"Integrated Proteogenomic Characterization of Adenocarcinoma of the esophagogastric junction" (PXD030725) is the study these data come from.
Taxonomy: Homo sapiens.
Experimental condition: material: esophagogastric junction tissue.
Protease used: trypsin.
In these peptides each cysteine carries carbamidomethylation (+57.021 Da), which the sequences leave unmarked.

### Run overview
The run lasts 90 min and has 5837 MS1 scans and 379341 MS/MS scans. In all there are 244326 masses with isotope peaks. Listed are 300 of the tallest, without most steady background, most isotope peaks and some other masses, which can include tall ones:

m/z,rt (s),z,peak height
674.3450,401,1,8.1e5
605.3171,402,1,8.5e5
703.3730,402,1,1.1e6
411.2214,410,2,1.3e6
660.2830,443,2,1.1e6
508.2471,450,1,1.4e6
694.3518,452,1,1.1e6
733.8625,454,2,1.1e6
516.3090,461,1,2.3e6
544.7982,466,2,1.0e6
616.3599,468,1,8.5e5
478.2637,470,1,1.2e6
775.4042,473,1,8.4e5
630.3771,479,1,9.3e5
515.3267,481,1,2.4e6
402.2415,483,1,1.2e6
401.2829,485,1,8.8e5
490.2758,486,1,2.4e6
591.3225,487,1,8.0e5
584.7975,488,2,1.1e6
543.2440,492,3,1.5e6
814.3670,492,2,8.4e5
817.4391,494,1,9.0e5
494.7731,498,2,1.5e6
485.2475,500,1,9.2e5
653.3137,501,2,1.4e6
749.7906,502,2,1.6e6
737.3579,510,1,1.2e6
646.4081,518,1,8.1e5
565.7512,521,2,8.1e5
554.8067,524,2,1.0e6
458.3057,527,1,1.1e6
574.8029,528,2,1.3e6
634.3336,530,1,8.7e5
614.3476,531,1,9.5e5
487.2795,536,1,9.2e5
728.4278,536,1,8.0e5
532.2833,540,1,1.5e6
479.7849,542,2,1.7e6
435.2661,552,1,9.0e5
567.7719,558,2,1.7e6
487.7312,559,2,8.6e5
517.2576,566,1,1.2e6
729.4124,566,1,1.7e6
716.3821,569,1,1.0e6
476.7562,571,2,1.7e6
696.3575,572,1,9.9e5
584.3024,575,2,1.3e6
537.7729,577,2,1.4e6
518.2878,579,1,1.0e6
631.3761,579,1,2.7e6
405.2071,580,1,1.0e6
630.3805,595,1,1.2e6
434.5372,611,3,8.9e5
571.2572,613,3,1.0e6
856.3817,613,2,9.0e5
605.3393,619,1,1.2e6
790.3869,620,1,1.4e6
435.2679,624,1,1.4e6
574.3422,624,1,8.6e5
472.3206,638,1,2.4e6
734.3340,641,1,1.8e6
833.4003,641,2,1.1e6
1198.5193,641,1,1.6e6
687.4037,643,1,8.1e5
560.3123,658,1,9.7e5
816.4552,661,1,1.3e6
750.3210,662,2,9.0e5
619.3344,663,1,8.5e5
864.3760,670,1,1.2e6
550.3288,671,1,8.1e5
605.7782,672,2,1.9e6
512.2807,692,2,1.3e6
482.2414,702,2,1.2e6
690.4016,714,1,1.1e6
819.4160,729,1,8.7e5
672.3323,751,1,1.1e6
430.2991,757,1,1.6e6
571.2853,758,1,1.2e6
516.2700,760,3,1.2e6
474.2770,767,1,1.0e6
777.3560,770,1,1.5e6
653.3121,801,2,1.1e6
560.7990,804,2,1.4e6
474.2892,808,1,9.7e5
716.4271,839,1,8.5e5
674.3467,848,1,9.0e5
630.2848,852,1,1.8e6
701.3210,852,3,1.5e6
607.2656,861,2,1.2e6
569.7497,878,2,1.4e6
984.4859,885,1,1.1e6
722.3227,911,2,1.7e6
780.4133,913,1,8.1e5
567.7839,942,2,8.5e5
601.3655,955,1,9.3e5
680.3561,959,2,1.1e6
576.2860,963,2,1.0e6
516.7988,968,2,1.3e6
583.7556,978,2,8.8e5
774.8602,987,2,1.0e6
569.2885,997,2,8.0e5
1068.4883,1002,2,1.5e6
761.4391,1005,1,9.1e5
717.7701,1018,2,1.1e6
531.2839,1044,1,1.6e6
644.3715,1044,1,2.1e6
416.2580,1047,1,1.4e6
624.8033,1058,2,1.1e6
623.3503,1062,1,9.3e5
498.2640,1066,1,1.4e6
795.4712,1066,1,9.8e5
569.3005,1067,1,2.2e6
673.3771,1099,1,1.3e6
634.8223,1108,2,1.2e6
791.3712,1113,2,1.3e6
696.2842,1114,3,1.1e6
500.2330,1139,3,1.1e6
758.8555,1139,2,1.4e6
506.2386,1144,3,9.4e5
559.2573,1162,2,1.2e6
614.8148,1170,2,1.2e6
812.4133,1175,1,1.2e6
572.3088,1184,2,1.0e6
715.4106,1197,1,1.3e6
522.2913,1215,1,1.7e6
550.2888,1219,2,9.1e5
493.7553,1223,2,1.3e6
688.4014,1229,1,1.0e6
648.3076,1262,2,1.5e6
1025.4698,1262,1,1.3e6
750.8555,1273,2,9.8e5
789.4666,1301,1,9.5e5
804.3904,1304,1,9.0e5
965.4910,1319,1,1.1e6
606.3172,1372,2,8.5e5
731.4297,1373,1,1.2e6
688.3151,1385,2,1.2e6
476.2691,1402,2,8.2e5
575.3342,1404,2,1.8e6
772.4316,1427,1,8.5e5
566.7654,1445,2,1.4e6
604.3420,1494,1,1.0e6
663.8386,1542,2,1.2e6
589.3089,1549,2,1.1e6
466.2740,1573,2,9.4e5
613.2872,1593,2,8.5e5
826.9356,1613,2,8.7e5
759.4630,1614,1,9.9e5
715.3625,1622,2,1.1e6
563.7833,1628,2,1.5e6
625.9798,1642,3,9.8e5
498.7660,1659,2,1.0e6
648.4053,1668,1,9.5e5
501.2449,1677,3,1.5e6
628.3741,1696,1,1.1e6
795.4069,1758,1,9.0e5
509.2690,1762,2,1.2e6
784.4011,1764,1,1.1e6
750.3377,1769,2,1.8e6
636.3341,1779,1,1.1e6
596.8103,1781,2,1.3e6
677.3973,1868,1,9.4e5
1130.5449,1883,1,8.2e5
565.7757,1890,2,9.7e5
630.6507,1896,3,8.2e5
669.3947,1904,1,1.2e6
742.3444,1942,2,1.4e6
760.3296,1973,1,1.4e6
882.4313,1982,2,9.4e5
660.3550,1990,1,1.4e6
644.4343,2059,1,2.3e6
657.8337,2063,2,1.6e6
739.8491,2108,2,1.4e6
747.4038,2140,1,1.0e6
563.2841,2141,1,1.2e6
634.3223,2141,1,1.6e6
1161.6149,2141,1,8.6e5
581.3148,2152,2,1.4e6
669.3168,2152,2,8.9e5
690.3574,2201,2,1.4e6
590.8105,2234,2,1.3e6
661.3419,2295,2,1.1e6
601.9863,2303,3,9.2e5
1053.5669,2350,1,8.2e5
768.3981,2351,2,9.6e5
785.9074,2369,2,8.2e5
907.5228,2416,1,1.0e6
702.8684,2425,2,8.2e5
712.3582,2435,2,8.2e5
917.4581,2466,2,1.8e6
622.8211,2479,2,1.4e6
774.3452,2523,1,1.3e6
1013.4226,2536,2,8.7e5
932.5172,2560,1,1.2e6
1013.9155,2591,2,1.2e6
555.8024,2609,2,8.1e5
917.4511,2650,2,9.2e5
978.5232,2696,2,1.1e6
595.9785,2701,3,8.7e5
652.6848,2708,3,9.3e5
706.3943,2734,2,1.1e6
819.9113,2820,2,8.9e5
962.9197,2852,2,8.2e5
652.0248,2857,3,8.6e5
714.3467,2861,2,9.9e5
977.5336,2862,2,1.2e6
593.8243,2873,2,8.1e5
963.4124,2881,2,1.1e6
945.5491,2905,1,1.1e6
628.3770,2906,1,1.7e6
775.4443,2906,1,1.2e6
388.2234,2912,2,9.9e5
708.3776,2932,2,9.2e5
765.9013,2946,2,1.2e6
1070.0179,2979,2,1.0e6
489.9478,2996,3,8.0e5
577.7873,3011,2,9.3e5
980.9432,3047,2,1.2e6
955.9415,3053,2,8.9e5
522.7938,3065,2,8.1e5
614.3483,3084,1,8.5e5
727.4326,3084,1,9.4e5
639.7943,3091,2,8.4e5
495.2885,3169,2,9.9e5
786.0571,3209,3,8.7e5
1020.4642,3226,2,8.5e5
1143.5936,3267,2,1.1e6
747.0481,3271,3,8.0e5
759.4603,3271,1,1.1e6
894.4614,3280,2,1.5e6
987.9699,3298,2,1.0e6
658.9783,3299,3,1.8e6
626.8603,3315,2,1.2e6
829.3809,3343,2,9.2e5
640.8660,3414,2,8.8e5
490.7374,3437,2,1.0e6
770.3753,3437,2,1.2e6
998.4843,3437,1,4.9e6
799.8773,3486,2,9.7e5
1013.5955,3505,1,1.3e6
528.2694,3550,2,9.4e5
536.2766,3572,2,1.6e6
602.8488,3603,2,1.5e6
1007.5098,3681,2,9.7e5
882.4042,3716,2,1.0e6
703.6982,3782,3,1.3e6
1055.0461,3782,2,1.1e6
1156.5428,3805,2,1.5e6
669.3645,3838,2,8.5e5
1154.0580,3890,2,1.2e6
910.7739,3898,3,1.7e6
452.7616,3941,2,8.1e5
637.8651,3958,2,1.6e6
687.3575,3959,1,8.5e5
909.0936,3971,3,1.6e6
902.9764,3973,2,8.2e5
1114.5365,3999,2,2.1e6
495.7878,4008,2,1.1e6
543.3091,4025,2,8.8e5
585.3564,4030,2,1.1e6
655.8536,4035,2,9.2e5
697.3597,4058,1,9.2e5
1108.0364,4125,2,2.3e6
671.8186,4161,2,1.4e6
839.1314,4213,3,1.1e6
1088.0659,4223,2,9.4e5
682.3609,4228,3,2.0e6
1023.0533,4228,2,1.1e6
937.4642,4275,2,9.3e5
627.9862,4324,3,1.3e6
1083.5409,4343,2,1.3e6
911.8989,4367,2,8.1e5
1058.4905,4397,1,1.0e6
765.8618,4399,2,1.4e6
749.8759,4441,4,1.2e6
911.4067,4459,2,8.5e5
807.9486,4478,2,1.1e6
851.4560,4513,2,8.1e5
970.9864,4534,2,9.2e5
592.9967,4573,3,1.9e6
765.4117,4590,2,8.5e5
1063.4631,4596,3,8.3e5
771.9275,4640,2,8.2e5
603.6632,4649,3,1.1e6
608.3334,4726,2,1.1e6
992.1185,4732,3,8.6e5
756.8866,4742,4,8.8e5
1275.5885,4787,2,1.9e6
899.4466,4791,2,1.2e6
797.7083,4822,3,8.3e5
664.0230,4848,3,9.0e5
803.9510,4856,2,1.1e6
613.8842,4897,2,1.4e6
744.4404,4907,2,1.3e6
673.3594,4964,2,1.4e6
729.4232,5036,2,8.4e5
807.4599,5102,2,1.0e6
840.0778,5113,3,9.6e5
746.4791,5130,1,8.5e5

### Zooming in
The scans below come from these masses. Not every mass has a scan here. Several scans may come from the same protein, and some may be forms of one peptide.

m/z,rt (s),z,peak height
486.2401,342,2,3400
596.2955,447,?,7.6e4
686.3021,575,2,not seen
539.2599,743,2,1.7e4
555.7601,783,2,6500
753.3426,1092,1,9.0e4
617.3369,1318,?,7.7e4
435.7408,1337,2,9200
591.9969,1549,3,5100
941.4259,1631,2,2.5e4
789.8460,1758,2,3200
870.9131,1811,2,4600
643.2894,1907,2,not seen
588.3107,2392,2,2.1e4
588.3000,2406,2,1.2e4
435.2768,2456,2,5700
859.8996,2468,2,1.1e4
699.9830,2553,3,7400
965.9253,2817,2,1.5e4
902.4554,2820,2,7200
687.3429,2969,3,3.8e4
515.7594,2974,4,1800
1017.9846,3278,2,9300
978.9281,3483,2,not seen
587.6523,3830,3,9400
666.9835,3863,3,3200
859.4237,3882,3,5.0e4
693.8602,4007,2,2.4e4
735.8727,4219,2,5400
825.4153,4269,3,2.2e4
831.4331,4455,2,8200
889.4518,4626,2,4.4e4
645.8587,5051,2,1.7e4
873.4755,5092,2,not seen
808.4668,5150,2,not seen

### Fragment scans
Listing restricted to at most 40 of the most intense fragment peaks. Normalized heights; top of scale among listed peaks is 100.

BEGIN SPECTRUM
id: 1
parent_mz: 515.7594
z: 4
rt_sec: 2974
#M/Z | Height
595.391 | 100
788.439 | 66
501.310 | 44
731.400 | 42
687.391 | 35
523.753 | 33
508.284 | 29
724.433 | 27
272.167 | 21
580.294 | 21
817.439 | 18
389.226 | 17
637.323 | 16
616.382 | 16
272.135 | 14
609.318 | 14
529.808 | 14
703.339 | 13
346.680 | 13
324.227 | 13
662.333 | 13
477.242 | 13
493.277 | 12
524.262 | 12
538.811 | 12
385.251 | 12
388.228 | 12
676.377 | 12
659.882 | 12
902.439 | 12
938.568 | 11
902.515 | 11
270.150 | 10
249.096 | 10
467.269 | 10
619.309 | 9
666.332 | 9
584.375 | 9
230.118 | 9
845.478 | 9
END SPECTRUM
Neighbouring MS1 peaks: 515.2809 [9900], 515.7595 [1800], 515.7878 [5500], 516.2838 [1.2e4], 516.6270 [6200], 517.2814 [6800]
Peaks accounted for:
* 508.28 = y4
* 637.32 = y5
* 493.28 = b4
* 523.75 = b9++
* 580.29 = b10++
* 619.31 = y5-H2O
* 703.34 = b12-H2O++
Interpretation: LLEHVEMHGLYTEGLYR (very likely, 90%)
Source protein: Unconventional myosin-IXb (MYO9B, Q13459)

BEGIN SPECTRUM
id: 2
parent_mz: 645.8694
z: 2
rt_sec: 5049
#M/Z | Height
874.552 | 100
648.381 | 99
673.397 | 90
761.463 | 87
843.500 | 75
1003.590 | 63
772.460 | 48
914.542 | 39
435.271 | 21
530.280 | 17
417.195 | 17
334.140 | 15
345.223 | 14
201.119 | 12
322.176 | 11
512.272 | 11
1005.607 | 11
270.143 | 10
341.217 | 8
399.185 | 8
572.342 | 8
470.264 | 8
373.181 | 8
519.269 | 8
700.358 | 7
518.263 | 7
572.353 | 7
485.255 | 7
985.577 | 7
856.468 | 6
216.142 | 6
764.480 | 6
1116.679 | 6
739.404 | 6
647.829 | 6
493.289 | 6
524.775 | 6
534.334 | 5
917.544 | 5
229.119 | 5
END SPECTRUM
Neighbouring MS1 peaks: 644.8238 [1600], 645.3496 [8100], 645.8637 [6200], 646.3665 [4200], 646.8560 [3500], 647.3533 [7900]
Peaks accounted for:
* 345.22 = y3
* 572.35 = y5
* 673.40 = y6
* 772.46 = y7
* 843.50 = y8
* 914.54 = y9
* 229.12 = b2
* 518.26 = b5
* 700.36 = b7-H2O
* 341.22 = int(QVL)
* 519.27 = b5 iso1
Interpretation: DIFAAVTQVLGR picked at isotope +1 (very likely, 90%)
Source protein: Ectonucleoside triphosphate diphosphohydrolase 8 (ENTPD8, Q5MY95)

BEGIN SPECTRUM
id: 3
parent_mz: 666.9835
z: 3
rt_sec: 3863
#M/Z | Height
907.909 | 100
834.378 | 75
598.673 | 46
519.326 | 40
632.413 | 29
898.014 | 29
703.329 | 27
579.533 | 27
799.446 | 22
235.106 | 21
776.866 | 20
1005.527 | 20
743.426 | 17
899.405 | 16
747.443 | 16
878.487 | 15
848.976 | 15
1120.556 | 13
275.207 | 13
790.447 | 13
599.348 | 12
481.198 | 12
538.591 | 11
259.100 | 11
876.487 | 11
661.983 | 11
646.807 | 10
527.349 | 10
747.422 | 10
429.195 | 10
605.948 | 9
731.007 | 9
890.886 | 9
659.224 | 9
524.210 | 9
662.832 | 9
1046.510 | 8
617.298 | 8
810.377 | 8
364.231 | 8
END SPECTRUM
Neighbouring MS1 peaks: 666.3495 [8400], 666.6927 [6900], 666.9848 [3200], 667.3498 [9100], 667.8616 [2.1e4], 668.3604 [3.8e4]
Peaks accounted for:
* 275.21 = y2
* 519.33 = y4
* 632.41 = y5
* 747.44 = y6
* 876.49 = y7
* 1005.53 = y8
* 1120.56 = y9
* 703.33 = y12++
* 776.87 = y13++
* 834.38 = y14++
* 907.91 = y15++
* 899.41 = y15-NH3++
* 524.21 = int(FDFN)
Interpretation: ALFDFNGNDEEDLPFKK (near certain, 99%)
Source protein: Adapter molecule crk (CRK, P46108)

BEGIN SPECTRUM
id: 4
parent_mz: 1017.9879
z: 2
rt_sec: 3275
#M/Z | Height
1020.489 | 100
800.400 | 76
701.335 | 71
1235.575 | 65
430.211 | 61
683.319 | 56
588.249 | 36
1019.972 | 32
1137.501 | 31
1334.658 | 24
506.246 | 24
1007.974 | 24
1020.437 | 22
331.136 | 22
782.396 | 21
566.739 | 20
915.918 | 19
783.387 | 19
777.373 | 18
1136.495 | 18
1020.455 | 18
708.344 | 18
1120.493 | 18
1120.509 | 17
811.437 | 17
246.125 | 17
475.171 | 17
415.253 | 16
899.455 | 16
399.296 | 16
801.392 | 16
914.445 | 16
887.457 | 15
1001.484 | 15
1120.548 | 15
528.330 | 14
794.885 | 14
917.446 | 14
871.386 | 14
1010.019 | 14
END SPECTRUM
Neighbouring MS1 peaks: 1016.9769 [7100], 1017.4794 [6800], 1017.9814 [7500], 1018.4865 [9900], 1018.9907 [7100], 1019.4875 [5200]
Peaks accounted for:
* 777.37 = y7
* 1136.50 = y10
* 1235.58 = y11
* 1334.66 = y12
* 475.17 = b4
* 588.25 = b5
* 701.34 = b6
* 800.40 = b7
* 899.46 = b8
* 887.46 = y16-NH3++
* 683.32 = b6-H2O
* 782.40 = b7-H2O
Interpretation: EDETLLVVETEAENTSQK (very likely, 90%)
Source protein: Unconventional myosin-IXb (MYO9B, Q13459)

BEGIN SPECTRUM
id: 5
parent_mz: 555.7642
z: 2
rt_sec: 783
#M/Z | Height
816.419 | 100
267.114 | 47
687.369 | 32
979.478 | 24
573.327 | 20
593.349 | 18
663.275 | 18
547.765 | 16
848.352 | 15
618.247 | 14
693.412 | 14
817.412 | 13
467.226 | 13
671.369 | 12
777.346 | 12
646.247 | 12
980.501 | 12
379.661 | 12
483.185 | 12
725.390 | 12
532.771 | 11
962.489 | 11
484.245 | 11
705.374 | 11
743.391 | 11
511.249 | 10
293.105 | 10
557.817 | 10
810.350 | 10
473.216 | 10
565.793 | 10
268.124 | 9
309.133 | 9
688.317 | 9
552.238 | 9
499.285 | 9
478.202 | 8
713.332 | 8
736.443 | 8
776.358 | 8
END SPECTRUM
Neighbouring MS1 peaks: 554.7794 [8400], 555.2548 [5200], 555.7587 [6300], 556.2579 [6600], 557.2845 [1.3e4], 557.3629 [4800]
Peaks accounted for:
* 573.33 = y5
* 687.37 = y6
* 816.42 = y7
* 979.48 = y8
* 267.11 = a2
Interpretation: MYENQQLGK (near certain, 99%)
Source protein: Unconventional myosin-IXb (MYO9B, Q13459)

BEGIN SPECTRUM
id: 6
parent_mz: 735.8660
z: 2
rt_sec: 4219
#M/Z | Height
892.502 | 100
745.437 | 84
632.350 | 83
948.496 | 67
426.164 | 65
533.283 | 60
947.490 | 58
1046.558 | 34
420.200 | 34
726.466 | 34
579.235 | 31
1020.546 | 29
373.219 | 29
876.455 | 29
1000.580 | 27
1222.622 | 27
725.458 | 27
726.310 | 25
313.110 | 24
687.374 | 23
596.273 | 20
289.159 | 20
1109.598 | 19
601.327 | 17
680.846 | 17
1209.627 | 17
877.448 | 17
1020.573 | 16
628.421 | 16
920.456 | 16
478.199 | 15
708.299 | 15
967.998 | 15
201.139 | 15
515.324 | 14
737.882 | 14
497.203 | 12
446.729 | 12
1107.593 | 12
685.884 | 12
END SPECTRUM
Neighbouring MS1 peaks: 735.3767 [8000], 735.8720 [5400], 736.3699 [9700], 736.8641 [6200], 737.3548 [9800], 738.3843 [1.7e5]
Peaks accounted for:
* 289.16 = y2
* 420.20 = y3
* 533.28 = y4
* 632.35 = y5
* 745.44 = y6
* 373.22 = y6++
* 892.50 = y7
* 1020.57 = y8
* 1107.59 = y9
* 1222.62 = y10
* 579.24 = b5
* 726.31 = b6
* 708.30 = b6-H2O
* 920.46 = b8-H2O
Interpretation: FTDSQFLVLMNR (near certain, 99%)
Source protein: Adenosine 3'-phospho 5'-phosphosulfate transporter 1 (SLC35B2, Q8TB61)
Probably co-isolated: DFYVAFQDLPTR, 2+, precursor 736.36. Ions: b3 426.16, y5 601.33, y7 876.46, y8 947.49, y9 1046.56, y10 1209.63

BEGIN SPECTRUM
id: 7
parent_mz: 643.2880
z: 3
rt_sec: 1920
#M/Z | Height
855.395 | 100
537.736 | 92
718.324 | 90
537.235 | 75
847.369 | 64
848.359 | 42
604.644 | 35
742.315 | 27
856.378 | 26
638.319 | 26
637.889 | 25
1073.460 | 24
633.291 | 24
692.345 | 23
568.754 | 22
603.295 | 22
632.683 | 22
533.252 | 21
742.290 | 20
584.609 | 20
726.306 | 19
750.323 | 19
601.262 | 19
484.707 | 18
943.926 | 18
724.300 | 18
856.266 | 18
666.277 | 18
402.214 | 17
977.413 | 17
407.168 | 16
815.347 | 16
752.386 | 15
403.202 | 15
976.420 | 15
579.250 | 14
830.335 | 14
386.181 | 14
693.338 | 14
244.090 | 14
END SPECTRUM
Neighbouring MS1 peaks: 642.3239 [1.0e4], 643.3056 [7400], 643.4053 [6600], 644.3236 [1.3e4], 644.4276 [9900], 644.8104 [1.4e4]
Peaks accounted for:
* 403.20 = y3
* 718.32 = y5
* 847.37 = y6
* 976.42 = y7
* 1073.46 = y8
* 537.24 = y8++
* 742.32 = b6
* 855.40 = b7
* 386.18 = y3-NH3
* 830.34 = y6-NH3
* 724.30 = b6-H2O
* 579.25 = int(PHESQ)
* 537.74 = y8++ iso1
Interpretation: YPHESQLPEEWENNR (very likely, 90%)
Source protein: Inactive carboxypeptidase-like protein X2 (CPXM2, Q8N436)

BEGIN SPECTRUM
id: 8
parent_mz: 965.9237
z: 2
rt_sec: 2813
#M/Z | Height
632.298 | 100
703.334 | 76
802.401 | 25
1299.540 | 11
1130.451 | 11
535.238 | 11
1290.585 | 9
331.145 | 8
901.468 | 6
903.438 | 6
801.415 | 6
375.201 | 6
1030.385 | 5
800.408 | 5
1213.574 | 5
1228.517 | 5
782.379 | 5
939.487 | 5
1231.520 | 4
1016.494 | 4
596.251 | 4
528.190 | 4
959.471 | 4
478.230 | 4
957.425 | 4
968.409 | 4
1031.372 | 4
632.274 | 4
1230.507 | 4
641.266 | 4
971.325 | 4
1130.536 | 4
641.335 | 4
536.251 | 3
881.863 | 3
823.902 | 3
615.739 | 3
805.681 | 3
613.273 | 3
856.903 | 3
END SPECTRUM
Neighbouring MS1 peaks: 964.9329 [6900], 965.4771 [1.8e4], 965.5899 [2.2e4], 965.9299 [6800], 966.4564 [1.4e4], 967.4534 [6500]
Peaks accounted for:
* 478.23 = y4
* 535.24 = y5
* 632.30 = y6
* 703.33 = y7
* 802.40 = y8
* 901.47 = y9
* 1016.49 = y10
* 1130.54 = y11
* 1290.59 = y12
* 331.15 = b3
* 641.27 = b5
* 1030.39 = b8
* 1228.52 = b10
* 1299.54 = b11
* 957.43 = p-NH3++
* 528.19 = int(GCYF)
Interpretation: LGCYFCNDVVAPGDSTR (near certain, 99%)
Source protein: Ubiquitin-like modifier-activating enzyme ATG7 (ATG7, O95352)

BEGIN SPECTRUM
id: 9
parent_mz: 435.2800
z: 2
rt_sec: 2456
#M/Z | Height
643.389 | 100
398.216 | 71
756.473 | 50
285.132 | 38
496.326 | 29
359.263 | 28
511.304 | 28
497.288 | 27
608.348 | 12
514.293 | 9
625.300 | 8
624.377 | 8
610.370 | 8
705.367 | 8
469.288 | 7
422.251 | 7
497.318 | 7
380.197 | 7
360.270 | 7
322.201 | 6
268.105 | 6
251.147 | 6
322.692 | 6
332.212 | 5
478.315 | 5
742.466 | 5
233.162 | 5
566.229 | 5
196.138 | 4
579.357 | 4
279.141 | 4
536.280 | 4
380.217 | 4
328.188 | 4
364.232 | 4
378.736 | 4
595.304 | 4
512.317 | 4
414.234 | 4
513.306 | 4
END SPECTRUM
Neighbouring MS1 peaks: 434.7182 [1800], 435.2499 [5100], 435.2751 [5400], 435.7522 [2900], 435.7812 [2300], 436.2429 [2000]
Peaks accounted for:
* 359.26 = y3
* 496.33 = y4
* 643.39 = y5
* 322.20 = y5++
* 756.47 = y6
* 378.74 = y6++
* 511.30 = b4
* 624.38 = b5
* 478.32 = y4-H2O
* 251.15 = int(HL)
* 285.13 = int(FH)
* 398.22 = int(IFH)
* 497.29 = int(FHLV)
Interpretation: LIFHLVK (toss-up, 50%); else LLFHLVK (toss-up, 50%)
The I/L forms fit the peaks equally well.
Source protein: Unconventional myosin-IXb (MYO9B, Q13459) (or a close relative)

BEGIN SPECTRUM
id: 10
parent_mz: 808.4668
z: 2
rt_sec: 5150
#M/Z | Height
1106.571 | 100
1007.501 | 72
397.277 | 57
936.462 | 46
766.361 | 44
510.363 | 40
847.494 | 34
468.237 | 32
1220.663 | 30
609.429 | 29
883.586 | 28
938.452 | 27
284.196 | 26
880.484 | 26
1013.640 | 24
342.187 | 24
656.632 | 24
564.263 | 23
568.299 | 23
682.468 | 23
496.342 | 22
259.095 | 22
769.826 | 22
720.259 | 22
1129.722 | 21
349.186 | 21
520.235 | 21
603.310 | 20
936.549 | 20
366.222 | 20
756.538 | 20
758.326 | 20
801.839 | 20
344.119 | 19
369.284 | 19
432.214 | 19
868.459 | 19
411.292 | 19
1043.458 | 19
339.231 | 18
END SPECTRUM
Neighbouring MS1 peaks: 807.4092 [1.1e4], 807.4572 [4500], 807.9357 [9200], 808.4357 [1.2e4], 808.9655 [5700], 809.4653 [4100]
Peaks accounted for:
* 766.36 = y6
* 936.46 = y8
* 1007.50 = y9
* 1106.57 = y10
* 284.20 = b3
* 397.28 = b4
* 510.36 = b5
* 609.43 = b6
* 369.28 = a4
Interpretation: VLALIVAGLSCVLCK (very likely, 90%)
Source protein: Adenosine 3'-phospho 5'-phosphosulfate transporter 1 (SLC35B2, Q8TB61)

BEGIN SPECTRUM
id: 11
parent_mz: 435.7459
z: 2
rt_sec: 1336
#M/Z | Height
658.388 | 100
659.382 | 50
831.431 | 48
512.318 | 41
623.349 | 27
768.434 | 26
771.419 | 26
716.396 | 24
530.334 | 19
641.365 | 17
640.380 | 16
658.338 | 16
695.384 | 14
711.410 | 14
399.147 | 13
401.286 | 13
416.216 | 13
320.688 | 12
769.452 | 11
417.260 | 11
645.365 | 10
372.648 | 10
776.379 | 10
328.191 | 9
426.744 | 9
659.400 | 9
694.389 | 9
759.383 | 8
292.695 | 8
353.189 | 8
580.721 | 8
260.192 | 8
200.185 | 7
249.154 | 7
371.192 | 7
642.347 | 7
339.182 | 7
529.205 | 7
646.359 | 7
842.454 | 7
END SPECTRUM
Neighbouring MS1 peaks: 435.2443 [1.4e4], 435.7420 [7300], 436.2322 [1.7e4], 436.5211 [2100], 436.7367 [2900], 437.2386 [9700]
Peaks accounted for: nothing assigned
Interpretation: no confident match

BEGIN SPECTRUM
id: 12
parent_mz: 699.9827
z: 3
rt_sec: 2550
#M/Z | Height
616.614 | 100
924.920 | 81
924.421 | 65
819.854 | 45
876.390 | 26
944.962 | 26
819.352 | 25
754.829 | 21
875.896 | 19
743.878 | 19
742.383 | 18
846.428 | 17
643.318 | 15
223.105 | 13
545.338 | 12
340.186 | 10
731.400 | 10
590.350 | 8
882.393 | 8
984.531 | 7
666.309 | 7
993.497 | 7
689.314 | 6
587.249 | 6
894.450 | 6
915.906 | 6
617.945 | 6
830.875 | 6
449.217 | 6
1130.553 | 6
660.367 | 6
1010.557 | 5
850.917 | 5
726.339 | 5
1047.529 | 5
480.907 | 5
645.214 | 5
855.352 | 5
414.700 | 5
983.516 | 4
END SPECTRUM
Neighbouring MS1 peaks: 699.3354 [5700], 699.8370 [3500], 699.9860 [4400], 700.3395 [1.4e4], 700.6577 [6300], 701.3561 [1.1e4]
Peaks accounted for:
* 545.34 = y4
* 660.37 = y5
* 731.40 = y6
* 846.43 = y7
* 993.50 = y8
* 1130.55 = y9
* 689.31 = y11++
* 754.83 = y12++
* 819.35 = y13++
* 875.90 = y14++
* 924.42 = y15++
* 616.61 = y15+++
* 915.91 = y15-NH3++
* 223.11 = a2
* 340.19 = int(PLE)
* 819.85 = y13++ iso1
* 876.39 = y14++ iso1
* 924.92 = y15++ iso1
Interpretation: SYPLEMCSHFDADEIKR (near certain, 99%)
Source protein: Calcineurin subunit B type 1 (PPP3R1, P63098)

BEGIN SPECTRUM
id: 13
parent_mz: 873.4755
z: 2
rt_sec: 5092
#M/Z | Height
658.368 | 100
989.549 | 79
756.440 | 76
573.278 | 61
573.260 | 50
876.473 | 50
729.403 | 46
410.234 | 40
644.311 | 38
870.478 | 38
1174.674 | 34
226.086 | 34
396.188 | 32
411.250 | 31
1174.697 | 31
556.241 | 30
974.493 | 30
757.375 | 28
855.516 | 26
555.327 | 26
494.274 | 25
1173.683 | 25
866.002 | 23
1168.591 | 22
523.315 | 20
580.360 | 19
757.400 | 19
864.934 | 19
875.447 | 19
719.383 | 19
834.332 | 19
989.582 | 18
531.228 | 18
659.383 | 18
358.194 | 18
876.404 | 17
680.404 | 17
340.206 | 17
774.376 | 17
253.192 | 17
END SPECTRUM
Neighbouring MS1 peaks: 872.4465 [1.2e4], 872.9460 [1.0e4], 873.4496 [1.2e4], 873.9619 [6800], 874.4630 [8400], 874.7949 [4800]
Peaks accounted for:
* 658.37 = y5
* 729.40 = y6
* 876.47 = y7
* 989.55 = y8
* 1173.68 = y10
* 756.44 = y14++
* 573.28 = b6
* 644.31 = b7
* 757.40 = b8
* 870.48 = b9
* 396.19 = b5-CH4SO
Interpretation: M[Oxidation]SPGALAIIFAPCLLR (very likely, 90%)
Source protein: Unconventional myosin-IXb (MYO9B, Q13459)

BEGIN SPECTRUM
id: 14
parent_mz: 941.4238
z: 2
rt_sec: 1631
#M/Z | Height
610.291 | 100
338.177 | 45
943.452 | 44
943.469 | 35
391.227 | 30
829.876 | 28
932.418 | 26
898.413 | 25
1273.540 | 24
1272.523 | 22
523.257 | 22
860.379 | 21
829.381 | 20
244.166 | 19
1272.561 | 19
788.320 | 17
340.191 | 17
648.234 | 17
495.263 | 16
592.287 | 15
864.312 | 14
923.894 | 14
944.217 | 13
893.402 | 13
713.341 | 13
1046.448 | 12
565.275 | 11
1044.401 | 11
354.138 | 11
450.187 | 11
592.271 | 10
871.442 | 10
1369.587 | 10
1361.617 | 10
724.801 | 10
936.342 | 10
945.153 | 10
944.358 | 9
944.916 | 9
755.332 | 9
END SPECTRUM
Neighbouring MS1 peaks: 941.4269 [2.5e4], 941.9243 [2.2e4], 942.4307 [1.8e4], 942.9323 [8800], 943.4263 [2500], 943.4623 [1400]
Peaks accounted for: nothing assigned
Interpretation: not identified

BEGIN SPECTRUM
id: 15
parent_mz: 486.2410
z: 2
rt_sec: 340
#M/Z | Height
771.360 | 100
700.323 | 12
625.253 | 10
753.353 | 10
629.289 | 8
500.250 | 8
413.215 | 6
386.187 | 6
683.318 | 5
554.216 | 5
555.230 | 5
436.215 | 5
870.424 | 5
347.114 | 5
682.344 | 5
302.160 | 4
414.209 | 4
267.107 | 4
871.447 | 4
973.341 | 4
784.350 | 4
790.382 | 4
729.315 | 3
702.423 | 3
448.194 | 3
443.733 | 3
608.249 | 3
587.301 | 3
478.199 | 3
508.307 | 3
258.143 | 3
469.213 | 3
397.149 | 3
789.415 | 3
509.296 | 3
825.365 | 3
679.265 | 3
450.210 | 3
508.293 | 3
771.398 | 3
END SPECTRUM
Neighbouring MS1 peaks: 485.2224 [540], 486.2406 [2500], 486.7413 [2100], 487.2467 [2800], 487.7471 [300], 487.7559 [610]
Peaks accounted for:
* 413.22 = y3
* 500.25 = y4
* 629.29 = y5
* 700.32 = y6
* 771.36 = y7
* 386.19 = y7++
* 870.42 = y8
* 825.37 = b8
* 258.14 = y2-H2O
* 753.35 = y7-H2O
* 267.11 = int(HE)
Interpretation: TVAAESHEK (near certain, 99%)
Source protein: Unconventional myosin-IXb (MYO9B, Q13459)

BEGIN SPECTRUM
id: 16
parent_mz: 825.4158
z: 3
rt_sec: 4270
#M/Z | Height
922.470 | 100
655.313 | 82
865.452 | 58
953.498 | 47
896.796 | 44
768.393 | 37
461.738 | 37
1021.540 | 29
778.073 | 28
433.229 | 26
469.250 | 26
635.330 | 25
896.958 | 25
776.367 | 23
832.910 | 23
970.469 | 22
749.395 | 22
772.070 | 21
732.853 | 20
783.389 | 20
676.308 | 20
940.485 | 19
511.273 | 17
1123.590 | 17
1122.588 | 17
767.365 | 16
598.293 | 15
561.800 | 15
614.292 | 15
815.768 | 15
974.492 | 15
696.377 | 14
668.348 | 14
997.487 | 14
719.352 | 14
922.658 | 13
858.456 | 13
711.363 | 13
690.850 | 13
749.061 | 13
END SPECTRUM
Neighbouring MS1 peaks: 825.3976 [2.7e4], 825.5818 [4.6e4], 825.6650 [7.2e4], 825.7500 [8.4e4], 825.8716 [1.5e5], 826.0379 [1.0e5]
Peaks accounted for:
* 922.47 = y7
* 461.74 = y7++
* 767.37 = b7-NH3
Interpretation: VQEKPDSPGGSTQIQRYLDAER (long shot, 25%); else other (likely, 75%)
Source protein: Unconventional myosin-IXb (MYO9B, Q13459), if the peptide is right

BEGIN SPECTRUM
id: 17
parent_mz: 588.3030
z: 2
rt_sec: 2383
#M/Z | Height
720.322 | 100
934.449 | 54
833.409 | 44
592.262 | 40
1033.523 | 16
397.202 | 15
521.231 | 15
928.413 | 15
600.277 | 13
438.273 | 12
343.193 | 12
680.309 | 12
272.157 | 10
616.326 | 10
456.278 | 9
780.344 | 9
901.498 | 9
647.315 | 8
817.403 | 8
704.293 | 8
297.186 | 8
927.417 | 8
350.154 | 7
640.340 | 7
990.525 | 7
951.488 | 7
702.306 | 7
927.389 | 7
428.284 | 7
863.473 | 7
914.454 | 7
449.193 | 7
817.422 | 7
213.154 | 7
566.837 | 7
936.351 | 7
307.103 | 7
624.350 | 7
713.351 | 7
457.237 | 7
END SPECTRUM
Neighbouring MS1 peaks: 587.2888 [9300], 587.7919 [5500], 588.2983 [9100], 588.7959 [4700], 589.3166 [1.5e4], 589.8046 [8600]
Peaks accounted for:
* 521.23 = y3
* 592.26 = y4
* 720.32 = y5
* 833.41 = y6
* 934.45 = y7
* 1033.52 = y8
* 343.19 = b4
* 456.28 = b5
* 438.27 = b5-H2O
* 428.28 = a5
* 272.16 = int(AVT)
Interpretation: AAVTIQACWR (near certain, 99%)
Source protein: Unconventional myosin-IXb (MYO9B, Q13459)

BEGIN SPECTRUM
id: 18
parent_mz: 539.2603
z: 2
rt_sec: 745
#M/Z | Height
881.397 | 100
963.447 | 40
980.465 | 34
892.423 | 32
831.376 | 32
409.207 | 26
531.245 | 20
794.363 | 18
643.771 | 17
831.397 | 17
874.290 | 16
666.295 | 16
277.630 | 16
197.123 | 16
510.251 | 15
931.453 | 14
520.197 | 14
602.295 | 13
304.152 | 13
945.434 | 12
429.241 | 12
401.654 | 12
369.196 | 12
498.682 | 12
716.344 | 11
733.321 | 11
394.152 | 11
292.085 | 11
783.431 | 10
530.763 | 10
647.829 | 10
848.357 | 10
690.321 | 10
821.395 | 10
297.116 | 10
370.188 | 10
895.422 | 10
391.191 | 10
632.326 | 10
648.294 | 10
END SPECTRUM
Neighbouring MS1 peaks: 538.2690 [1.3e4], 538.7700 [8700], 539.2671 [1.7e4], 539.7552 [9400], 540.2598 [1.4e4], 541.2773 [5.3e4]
Peaks accounted for: nothing assigned
Interpretation: no reliable match

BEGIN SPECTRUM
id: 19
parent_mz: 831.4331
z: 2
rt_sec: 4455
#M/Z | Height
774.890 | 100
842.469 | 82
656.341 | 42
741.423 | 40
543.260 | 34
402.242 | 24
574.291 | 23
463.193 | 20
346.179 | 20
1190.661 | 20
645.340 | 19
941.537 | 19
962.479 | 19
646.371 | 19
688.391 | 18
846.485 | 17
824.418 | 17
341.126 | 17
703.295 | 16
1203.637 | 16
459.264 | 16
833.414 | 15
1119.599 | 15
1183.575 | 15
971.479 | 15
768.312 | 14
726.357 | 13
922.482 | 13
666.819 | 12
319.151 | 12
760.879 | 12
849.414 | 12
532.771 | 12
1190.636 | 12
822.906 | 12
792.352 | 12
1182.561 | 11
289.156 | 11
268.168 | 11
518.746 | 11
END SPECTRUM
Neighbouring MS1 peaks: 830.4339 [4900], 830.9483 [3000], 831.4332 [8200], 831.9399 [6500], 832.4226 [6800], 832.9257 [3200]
Peaks accounted for:
* 289.16 = y2
* 402.24 = y3
* 646.37 = y5
* 846.49 = y7
* 1119.60 = y9
* 1190.64 = y10
* 726.36 = y12++
* 774.89 = y13++
* 543.26 = b5
* 656.34 = b6
* 822.91 = p-NH3++
Interpretation: IPCTALCTVLMLNR (near certain, 99%)
Source protein: CMP-sialic acid transporter (SLC35A1, P78382)

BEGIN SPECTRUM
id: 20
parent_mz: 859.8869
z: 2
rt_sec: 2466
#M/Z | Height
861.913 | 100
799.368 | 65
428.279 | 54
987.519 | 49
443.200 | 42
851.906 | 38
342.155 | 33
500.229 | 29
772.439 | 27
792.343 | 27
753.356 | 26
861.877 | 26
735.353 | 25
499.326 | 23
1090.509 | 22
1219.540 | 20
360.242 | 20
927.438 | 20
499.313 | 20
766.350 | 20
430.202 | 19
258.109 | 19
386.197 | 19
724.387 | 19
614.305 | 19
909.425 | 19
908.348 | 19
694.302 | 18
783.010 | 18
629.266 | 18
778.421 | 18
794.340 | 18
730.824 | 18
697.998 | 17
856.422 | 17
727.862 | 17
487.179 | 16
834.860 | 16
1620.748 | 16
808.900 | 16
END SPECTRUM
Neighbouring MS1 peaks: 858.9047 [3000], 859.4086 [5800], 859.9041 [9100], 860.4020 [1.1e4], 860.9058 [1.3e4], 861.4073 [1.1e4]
Peaks accounted for:
* 342.16 = y2
* 443.20 = y3
* 799.37 = y7
* 927.44 = y8
* 1090.51 = y9
* 1219.54 = y10
* 500.23 = b4
* 629.27 = b5
* 792.34 = b6
* 909.43 = y8-H2O
* 794.34 = y13-H2O++
Interpretation: LEQEEYQGEGITWH (very likely, 90%)
Source protein: Unconventional myosin-IXb (MYO9B, Q13459)

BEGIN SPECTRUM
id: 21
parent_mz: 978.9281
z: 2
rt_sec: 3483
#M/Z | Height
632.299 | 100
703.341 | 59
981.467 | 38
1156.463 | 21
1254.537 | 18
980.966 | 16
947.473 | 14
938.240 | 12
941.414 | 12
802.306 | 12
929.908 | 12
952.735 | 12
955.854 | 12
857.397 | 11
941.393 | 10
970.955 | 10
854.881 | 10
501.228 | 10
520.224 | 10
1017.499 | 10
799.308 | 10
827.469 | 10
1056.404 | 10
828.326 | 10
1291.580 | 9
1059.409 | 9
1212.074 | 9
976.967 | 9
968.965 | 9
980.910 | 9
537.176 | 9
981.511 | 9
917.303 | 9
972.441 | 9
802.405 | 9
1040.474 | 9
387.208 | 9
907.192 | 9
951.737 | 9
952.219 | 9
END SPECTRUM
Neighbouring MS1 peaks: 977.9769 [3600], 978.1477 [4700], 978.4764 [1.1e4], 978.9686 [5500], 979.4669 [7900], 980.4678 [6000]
Peaks accounted for:
* 632.30 = y6
* 703.34 = y7
* 802.41 = y8
* 520.22 = b4
* 1056.40 = b8
* 1254.54 = b10
* 537.18 = int(FCND)
Interpretation: [Delta:H(2)C(2)]-LGCYFCNDVVAPGDSTR (long shot, 35%); else other (likely, 65%)
Source protein: Ubiquitin-like modifier-activating enzyme ATG7 (ATG7, O95352), if the peptide is right

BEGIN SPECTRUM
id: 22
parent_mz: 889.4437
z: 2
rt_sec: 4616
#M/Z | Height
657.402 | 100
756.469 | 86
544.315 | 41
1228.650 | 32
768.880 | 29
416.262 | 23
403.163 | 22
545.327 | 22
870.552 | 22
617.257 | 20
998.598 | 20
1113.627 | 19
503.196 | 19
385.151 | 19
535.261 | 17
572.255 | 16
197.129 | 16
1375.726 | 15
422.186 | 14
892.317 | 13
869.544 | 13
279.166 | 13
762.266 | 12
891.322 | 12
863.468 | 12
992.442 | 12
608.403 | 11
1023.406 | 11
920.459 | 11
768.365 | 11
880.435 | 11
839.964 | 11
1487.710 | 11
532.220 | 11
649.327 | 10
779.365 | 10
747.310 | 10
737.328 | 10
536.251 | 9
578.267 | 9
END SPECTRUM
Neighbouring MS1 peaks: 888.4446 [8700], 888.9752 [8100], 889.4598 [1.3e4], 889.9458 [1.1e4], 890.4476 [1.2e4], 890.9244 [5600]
Peaks accounted for:
* 416.26 = y3
* 544.32 = y4
* 657.40 = y5
* 756.47 = y6
* 869.54 = y7
* 998.60 = y8
* 1113.63 = y9
* 1228.65 = y10
* 1375.73 = y11
* 768.37 = y12++
* 403.16 = b3
* 385.15 = b3-H2O
* 532.22 = b4-H2O
* 762.27 = b6-H2O
* 891.32 = b7-H2O
* 880.44 = p-H2O++
* 892.32 = b7-H2O iso1
Interpretation: ELCFDDELVLQQLR (near certain, 99%)
Source protein: Unconventional myosin-IXb (MYO9B, Q13459)

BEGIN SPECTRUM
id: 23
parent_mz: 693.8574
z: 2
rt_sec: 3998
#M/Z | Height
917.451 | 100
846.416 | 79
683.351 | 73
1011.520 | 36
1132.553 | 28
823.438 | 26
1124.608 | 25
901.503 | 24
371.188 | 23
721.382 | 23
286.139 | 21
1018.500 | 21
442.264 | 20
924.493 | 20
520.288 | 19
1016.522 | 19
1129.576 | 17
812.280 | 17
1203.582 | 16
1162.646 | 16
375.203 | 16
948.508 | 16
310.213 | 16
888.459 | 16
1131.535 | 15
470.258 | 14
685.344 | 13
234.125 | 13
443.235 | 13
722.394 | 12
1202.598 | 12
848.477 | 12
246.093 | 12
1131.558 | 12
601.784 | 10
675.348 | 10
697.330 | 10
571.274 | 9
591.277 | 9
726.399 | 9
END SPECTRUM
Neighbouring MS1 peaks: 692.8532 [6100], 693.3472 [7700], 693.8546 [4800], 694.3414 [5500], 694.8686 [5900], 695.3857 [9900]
Peaks accounted for:
* 520.29 = y4
* 683.35 = y5
* 846.42 = y6
* 917.45 = y7
* 1016.52 = y8
* 1131.56 = y9
* 1202.60 = y10
* 371.19 = b4
* 470.26 = b5
* 442.26 = a5
* 685.34 = p-NH3++
* 286.14 = int(ADV)
Interpretation: ALADVAYYTMLR (near certain, 99%)
Source protein: Unconventional myosin-IXb (MYO9B, Q13459)

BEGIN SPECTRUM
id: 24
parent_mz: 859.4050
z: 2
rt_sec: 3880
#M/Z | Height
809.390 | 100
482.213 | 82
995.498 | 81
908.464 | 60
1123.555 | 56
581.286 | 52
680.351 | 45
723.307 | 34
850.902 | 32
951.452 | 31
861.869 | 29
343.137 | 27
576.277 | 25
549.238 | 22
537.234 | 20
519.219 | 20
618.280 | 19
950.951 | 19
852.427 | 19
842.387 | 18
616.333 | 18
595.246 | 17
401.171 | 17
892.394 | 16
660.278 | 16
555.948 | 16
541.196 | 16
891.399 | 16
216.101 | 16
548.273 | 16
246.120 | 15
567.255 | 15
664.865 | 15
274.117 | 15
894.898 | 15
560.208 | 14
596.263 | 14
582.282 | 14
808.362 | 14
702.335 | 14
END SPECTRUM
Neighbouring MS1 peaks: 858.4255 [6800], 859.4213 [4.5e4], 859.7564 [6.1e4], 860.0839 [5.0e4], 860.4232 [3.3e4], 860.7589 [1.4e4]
Peaks accounted for:
* 482.21 = y3
* 581.29 = y4
* 680.35 = y5
* 809.39 = y6
* 908.46 = y7
* 995.50 = y8
* 1123.56 = y9
* 274.12 = b2
* 595.25 = b5
* 723.31 = b6
* 343.14 = b3-H2O
* 891.40 = b8-H2O
* 892.39 = b8-NH3
* 246.12 = a2
* 567.26 = a5
* 850.90 = p-NH3++
Interpretation: WSSSFQSVEVVCFR (near certain, 99%)
Source protein: Ubiquitin-like modifier-activating enzyme ATG7 (ATG7, O95352)

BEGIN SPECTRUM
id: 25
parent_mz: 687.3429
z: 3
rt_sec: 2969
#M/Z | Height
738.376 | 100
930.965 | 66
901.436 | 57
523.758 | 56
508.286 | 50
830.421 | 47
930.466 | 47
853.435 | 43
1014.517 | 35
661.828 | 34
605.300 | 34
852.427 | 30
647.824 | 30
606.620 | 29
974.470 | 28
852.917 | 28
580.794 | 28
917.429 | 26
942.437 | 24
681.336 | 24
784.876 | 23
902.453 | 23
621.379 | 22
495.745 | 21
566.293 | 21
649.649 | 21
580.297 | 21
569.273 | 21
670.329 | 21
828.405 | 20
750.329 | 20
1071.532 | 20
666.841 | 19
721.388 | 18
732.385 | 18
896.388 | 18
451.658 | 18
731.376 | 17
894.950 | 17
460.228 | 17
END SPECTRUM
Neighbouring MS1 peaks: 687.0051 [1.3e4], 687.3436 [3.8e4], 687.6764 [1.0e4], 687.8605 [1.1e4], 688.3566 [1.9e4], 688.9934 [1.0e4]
The same neutral mass as scan 1, at another charge and at about the same time. The peaks in common include that scan's b9++, b10++ and y4.
Peaks accounted for:
* 508.29 = y4
* 738.38 = y6
* 901.44 = y7
* 1014.52 = y8
* 1071.53 = y9
* 670.33 = y11++
* 852.92 = y14++
* 917.43 = y15++
* 649.65 = y16+++
* 721.39 = b6
* 852.43 = b7
* 523.76 = b9++
* 580.30 = b10++
* 661.83 = b11++
* 681.34 = p-H2O+++
* 580.79 = b10++ iso1
Interpretation: LLEHVEMHGLYTEGLYR (near certain, 99%)
Source protein: Unconventional myosin-IXb (MYO9B, Q13459)

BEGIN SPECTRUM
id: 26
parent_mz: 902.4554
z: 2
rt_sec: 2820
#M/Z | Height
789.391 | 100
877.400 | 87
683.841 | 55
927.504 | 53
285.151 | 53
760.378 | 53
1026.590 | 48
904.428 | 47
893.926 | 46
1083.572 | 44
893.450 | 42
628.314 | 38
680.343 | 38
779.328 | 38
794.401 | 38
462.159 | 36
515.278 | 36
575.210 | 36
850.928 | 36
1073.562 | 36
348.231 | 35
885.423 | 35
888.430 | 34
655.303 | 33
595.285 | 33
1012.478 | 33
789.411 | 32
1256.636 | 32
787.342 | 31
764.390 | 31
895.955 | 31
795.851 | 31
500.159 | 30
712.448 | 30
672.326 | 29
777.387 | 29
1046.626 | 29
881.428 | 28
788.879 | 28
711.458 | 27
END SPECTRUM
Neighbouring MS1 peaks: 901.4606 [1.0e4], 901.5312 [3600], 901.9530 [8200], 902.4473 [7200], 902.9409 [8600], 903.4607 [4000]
Peaks accounted for:
* 927.50 = y8
* 1026.59 = y9
* 628.31 = y11++
* 760.38 = y13++
* 788.88 = y14++
* 285.15 = b3
* 877.40 = b8
* 777.39 = b14-NH3++
* 893.45 = p-H2O++
* 893.93 = p-NH3++
Interpretation: NIGYTDNVGCIHLISK (toss-up, 45%); else other (toss-up, 55%)
Source protein: Unconventional myosin-IXb (MYO9B, Q13459), if the peptide is right

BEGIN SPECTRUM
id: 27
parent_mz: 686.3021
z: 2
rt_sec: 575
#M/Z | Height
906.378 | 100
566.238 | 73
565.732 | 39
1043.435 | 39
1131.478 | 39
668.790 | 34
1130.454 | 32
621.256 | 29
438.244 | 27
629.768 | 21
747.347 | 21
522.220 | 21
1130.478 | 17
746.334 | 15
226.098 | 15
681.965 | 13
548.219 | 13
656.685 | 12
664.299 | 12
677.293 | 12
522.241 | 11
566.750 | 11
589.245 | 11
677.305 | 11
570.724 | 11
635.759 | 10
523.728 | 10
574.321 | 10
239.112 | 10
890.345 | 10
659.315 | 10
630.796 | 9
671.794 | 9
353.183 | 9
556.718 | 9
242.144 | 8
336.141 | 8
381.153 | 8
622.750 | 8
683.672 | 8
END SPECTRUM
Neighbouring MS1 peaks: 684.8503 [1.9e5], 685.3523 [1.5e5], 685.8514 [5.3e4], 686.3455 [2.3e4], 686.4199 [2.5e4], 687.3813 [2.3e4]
Peaks accounted for:
* 659.32 = y5
* 746.33 = y6
* 906.38 = y7
* 1043.44 = y8
* 522.22 = y8++
* 1130.48 = y9
* 565.73 = y9++
* 629.77 = y10++
* 621.26 = y10-NH3++
* 677.31 = p-H2O++
Interpretation: IQSHCSYTYGR (near certain, 99%)
Source protein: Unconventional myosin-IXb (MYO9B, Q13459)

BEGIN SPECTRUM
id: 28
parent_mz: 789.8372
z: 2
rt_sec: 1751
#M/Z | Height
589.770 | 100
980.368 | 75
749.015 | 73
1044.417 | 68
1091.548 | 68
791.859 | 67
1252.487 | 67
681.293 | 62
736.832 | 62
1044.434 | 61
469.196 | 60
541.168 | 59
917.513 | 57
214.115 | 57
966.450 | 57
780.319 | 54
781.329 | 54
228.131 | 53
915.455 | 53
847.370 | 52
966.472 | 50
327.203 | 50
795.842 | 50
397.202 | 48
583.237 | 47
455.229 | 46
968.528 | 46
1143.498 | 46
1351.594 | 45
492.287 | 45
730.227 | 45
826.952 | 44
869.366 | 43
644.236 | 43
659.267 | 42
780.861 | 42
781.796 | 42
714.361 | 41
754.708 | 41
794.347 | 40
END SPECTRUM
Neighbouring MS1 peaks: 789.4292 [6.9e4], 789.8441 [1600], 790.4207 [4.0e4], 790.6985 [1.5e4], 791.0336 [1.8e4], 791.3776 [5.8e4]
Peaks accounted for: nothing assigned
Interpretation: no reliable match

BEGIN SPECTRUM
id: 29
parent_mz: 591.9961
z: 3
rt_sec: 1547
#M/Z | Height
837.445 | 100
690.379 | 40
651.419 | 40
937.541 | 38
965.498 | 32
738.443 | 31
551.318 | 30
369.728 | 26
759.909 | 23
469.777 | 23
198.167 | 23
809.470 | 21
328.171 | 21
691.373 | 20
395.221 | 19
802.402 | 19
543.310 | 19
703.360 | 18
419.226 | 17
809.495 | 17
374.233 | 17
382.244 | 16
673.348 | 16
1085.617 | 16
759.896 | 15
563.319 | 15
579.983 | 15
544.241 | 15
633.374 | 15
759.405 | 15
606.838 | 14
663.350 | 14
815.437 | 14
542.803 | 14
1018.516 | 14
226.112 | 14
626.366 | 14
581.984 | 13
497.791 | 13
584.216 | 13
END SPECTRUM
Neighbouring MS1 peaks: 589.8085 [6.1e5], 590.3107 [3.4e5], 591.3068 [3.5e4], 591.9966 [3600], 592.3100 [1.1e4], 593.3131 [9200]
Peaks accounted for:
* 374.23 = y3
* 690.38 = y6
* 837.45 = y7
* 419.23 = y7++
* 965.50 = y8
* 759.41 = y14++
* 651.42 = b6
* 738.44 = b7
* 369.73 = b7++
* 809.50 = b8
* 937.54 = b9
* 542.80 = b10++
* 606.84 = b11++
* 673.35 = y6-NH3
* 1018.52 = y9-H2O
* 759.91 = y14++ iso1
Interpretation: KKPPSISAQFQTSLNK (near certain, 99%)
Source protein: Unconventional myosin-IXb (MYO9B, Q13459)

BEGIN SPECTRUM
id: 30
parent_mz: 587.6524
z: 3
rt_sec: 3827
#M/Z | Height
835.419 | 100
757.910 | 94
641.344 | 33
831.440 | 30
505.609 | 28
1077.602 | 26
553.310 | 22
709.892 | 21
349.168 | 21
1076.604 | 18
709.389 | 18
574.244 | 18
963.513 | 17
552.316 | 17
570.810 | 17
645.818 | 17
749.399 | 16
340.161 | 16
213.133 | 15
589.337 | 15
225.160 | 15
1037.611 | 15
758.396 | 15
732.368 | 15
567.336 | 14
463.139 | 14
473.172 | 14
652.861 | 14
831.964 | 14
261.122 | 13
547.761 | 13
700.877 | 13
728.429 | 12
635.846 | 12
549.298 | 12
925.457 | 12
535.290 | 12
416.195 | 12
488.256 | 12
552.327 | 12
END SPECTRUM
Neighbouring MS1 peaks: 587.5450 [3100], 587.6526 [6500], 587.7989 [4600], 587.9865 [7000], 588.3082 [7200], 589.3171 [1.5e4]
Peaks accounted for:
* 349.17 = y3
* 835.42 = y7
* 963.51 = y8
* 1076.60 = y9
* 709.39 = y12++
* 757.91 = y13++
* 505.61 = y13+++
* 831.44 = y14++
* 700.88 = y12-NH3++
* 749.40 = y13-NH3++
* 340.16 = int(PNQ)
* 552.32 = int(PNQVL)
* 709.89 = y12++ iso1
Interpretation: VFPNQVLKPFLEDSK (near certain, 99%)
Source protein: Large ribosomal subunit protein uL10m (MRPL10, Q7Z7H8)

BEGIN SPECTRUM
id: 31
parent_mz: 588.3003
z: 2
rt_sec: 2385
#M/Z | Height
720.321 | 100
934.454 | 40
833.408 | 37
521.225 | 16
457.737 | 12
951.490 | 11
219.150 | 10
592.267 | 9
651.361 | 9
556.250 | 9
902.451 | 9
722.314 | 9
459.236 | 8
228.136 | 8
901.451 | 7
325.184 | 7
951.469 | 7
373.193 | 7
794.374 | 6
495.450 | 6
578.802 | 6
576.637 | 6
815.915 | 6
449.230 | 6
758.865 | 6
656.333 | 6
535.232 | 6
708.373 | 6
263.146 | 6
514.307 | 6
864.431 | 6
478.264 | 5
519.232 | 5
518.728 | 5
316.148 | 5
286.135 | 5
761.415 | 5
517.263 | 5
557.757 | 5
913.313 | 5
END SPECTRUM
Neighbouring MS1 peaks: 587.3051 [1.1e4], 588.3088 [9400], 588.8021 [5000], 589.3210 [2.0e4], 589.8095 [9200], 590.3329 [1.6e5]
Same precursor as scan 17 and at about the same time. Recurring here: scan 17's y3, y4, y5, y6 and y7.
Peaks accounted for:
* 521.23 = y3
* 592.27 = y4
* 720.32 = y5
* 833.41 = y6
* 934.45 = y7
* 517.26 = y8++
* 325.18 = b4-H2O
Interpretation: AAVTIQACWR (near certain, 99%)
Source protein: Unconventional myosin-IXb (MYO9B, Q13459)

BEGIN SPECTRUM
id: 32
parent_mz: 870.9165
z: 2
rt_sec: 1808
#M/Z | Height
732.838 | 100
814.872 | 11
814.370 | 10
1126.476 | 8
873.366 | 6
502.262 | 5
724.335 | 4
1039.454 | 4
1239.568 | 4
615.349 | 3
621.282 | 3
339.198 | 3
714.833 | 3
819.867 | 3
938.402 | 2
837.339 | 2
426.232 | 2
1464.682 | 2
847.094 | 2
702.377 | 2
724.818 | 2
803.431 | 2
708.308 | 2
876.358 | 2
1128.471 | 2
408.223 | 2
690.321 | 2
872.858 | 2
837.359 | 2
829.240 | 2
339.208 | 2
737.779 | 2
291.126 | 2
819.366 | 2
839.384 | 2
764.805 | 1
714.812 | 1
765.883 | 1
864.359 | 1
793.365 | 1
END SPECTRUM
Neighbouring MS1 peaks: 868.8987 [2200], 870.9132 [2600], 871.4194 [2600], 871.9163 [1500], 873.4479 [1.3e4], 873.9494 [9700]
Peaks accounted for:
* 621.28 = y5
* 708.31 = y6
* 837.36 = y7
* 938.40 = y8
* 1039.45 = y9
* 1126.48 = y10
* 1239.57 = y11
* 1464.68 = y13
* 732.84 = y13++
* 814.37 = y14++
* 502.26 = b4
* 615.35 = b5
* 702.38 = b6
* 803.43 = b7
* 724.34 = y13-NH3++
* 426.23 = int(PQLS)
* 814.87 = y14++ iso1
Interpretation: IYPQLSTTESQASCR (near certain, 99%)
Source protein: Unconventional myosin-IXb (MYO9B, Q13459)

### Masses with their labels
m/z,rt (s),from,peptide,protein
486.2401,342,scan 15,TVAAESHEK,MYO9B
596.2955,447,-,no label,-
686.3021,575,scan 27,IQSHCSYTYGR,MYO9B
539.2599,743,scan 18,no label,-
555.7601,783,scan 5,MYENQQLGK,MYO9B
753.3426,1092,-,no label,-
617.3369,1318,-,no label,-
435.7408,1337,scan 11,no label,-
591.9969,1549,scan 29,KKPPSISAQFQTSLNK,MYO9B
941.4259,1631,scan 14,no label,-
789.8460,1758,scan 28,no label,-
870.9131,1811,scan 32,IYPQLSTTESQASCR,MYO9B
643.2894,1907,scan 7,YPHESQLPEEWENNR,CPXM2
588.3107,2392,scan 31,AAVTIQACWR,MYO9B
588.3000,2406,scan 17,AAVTIQACWR,MYO9B
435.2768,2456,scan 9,LIFHLVK (I or L uncertain),MYO9B (or a close relative)
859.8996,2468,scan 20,LEQEEYQGEGITWH,MYO9B
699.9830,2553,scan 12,SYPLEMCSHFDADEIKR,PPP3R1
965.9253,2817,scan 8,LGCYFCNDVVAPGDSTR,ATG7
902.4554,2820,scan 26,NIGYTDNVGCIHLISK (only a guess),"MYO9B, if the peptide is right"
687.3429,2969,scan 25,LLEHVEMHGLYTEGLYR,MYO9B
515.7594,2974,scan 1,LLEHVEMHGLYTEGLYR,MYO9B
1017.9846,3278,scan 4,EDETLLVVETEAENTSQK,MYO9B
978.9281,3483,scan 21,[Delta:H(2)C(2)]-LGCYFCNDVVAPGDSTR (only a guess),"ATG7, if the peptide is right"
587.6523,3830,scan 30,VFPNQVLKPFLEDSK,MRPL10
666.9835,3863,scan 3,ALFDFNGNDEEDLPFKK,CRK
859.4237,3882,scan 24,WSSSFQSVEVVCFR,ATG7
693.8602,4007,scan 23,ALADVAYYTMLR,MYO9B
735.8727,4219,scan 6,FTDSQFLVLMNR,SLC35B2
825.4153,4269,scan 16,VQEKPDSPGGSTQIQRYLDAER (only a guess),"MYO9B, if the peptide is right"
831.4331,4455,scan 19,IPCTALCTVLMLNR,SLC35A1
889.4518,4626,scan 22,ELCFDDELVLQQLR,MYO9B
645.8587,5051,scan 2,DIFAAVTQVLGR picked at isotope +1,ENTPD8
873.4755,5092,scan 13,M[Oxidation]SPGALAIIFAPCLLR,MYO9B
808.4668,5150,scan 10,VLALIVAGLSCVLCK,SLC35B2

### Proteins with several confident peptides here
- Scans 1, 4, 5, 9, 13, 15, 17, 20, 22, 23, 25, 27, 29, 31 and 32: 13 peptides of Unconventional myosin-IXb (MYO9B, Q13459). These scans cover residues 21-35, 202-210, 217-228, 555-568, 822-837, 861-874, 982-991, 1132-1140, 1199-1216, 1677-1687, 1719-1735, 1825-1831 and 1841-1856 of its 2157 residues. 1 of the peptides could also come from a close relative. Scans 16 and 26 may belong here too.
- Scans 6 and 10: 2 peptides of Adenosine 3'-phospho 5'-phosphosulfate transporter 1 (SLC35B2, Q8TB61). These scans cover residues 149-175 of its 432 residues.
- Scans 8 and 24: 2 peptides of Ubiquitin-like modifier-activating enzyme ATG7 (ATG7, O95352). These scans cover residues 256-269 and 548-564 of its 703 residues. Scan 21 may belong here too.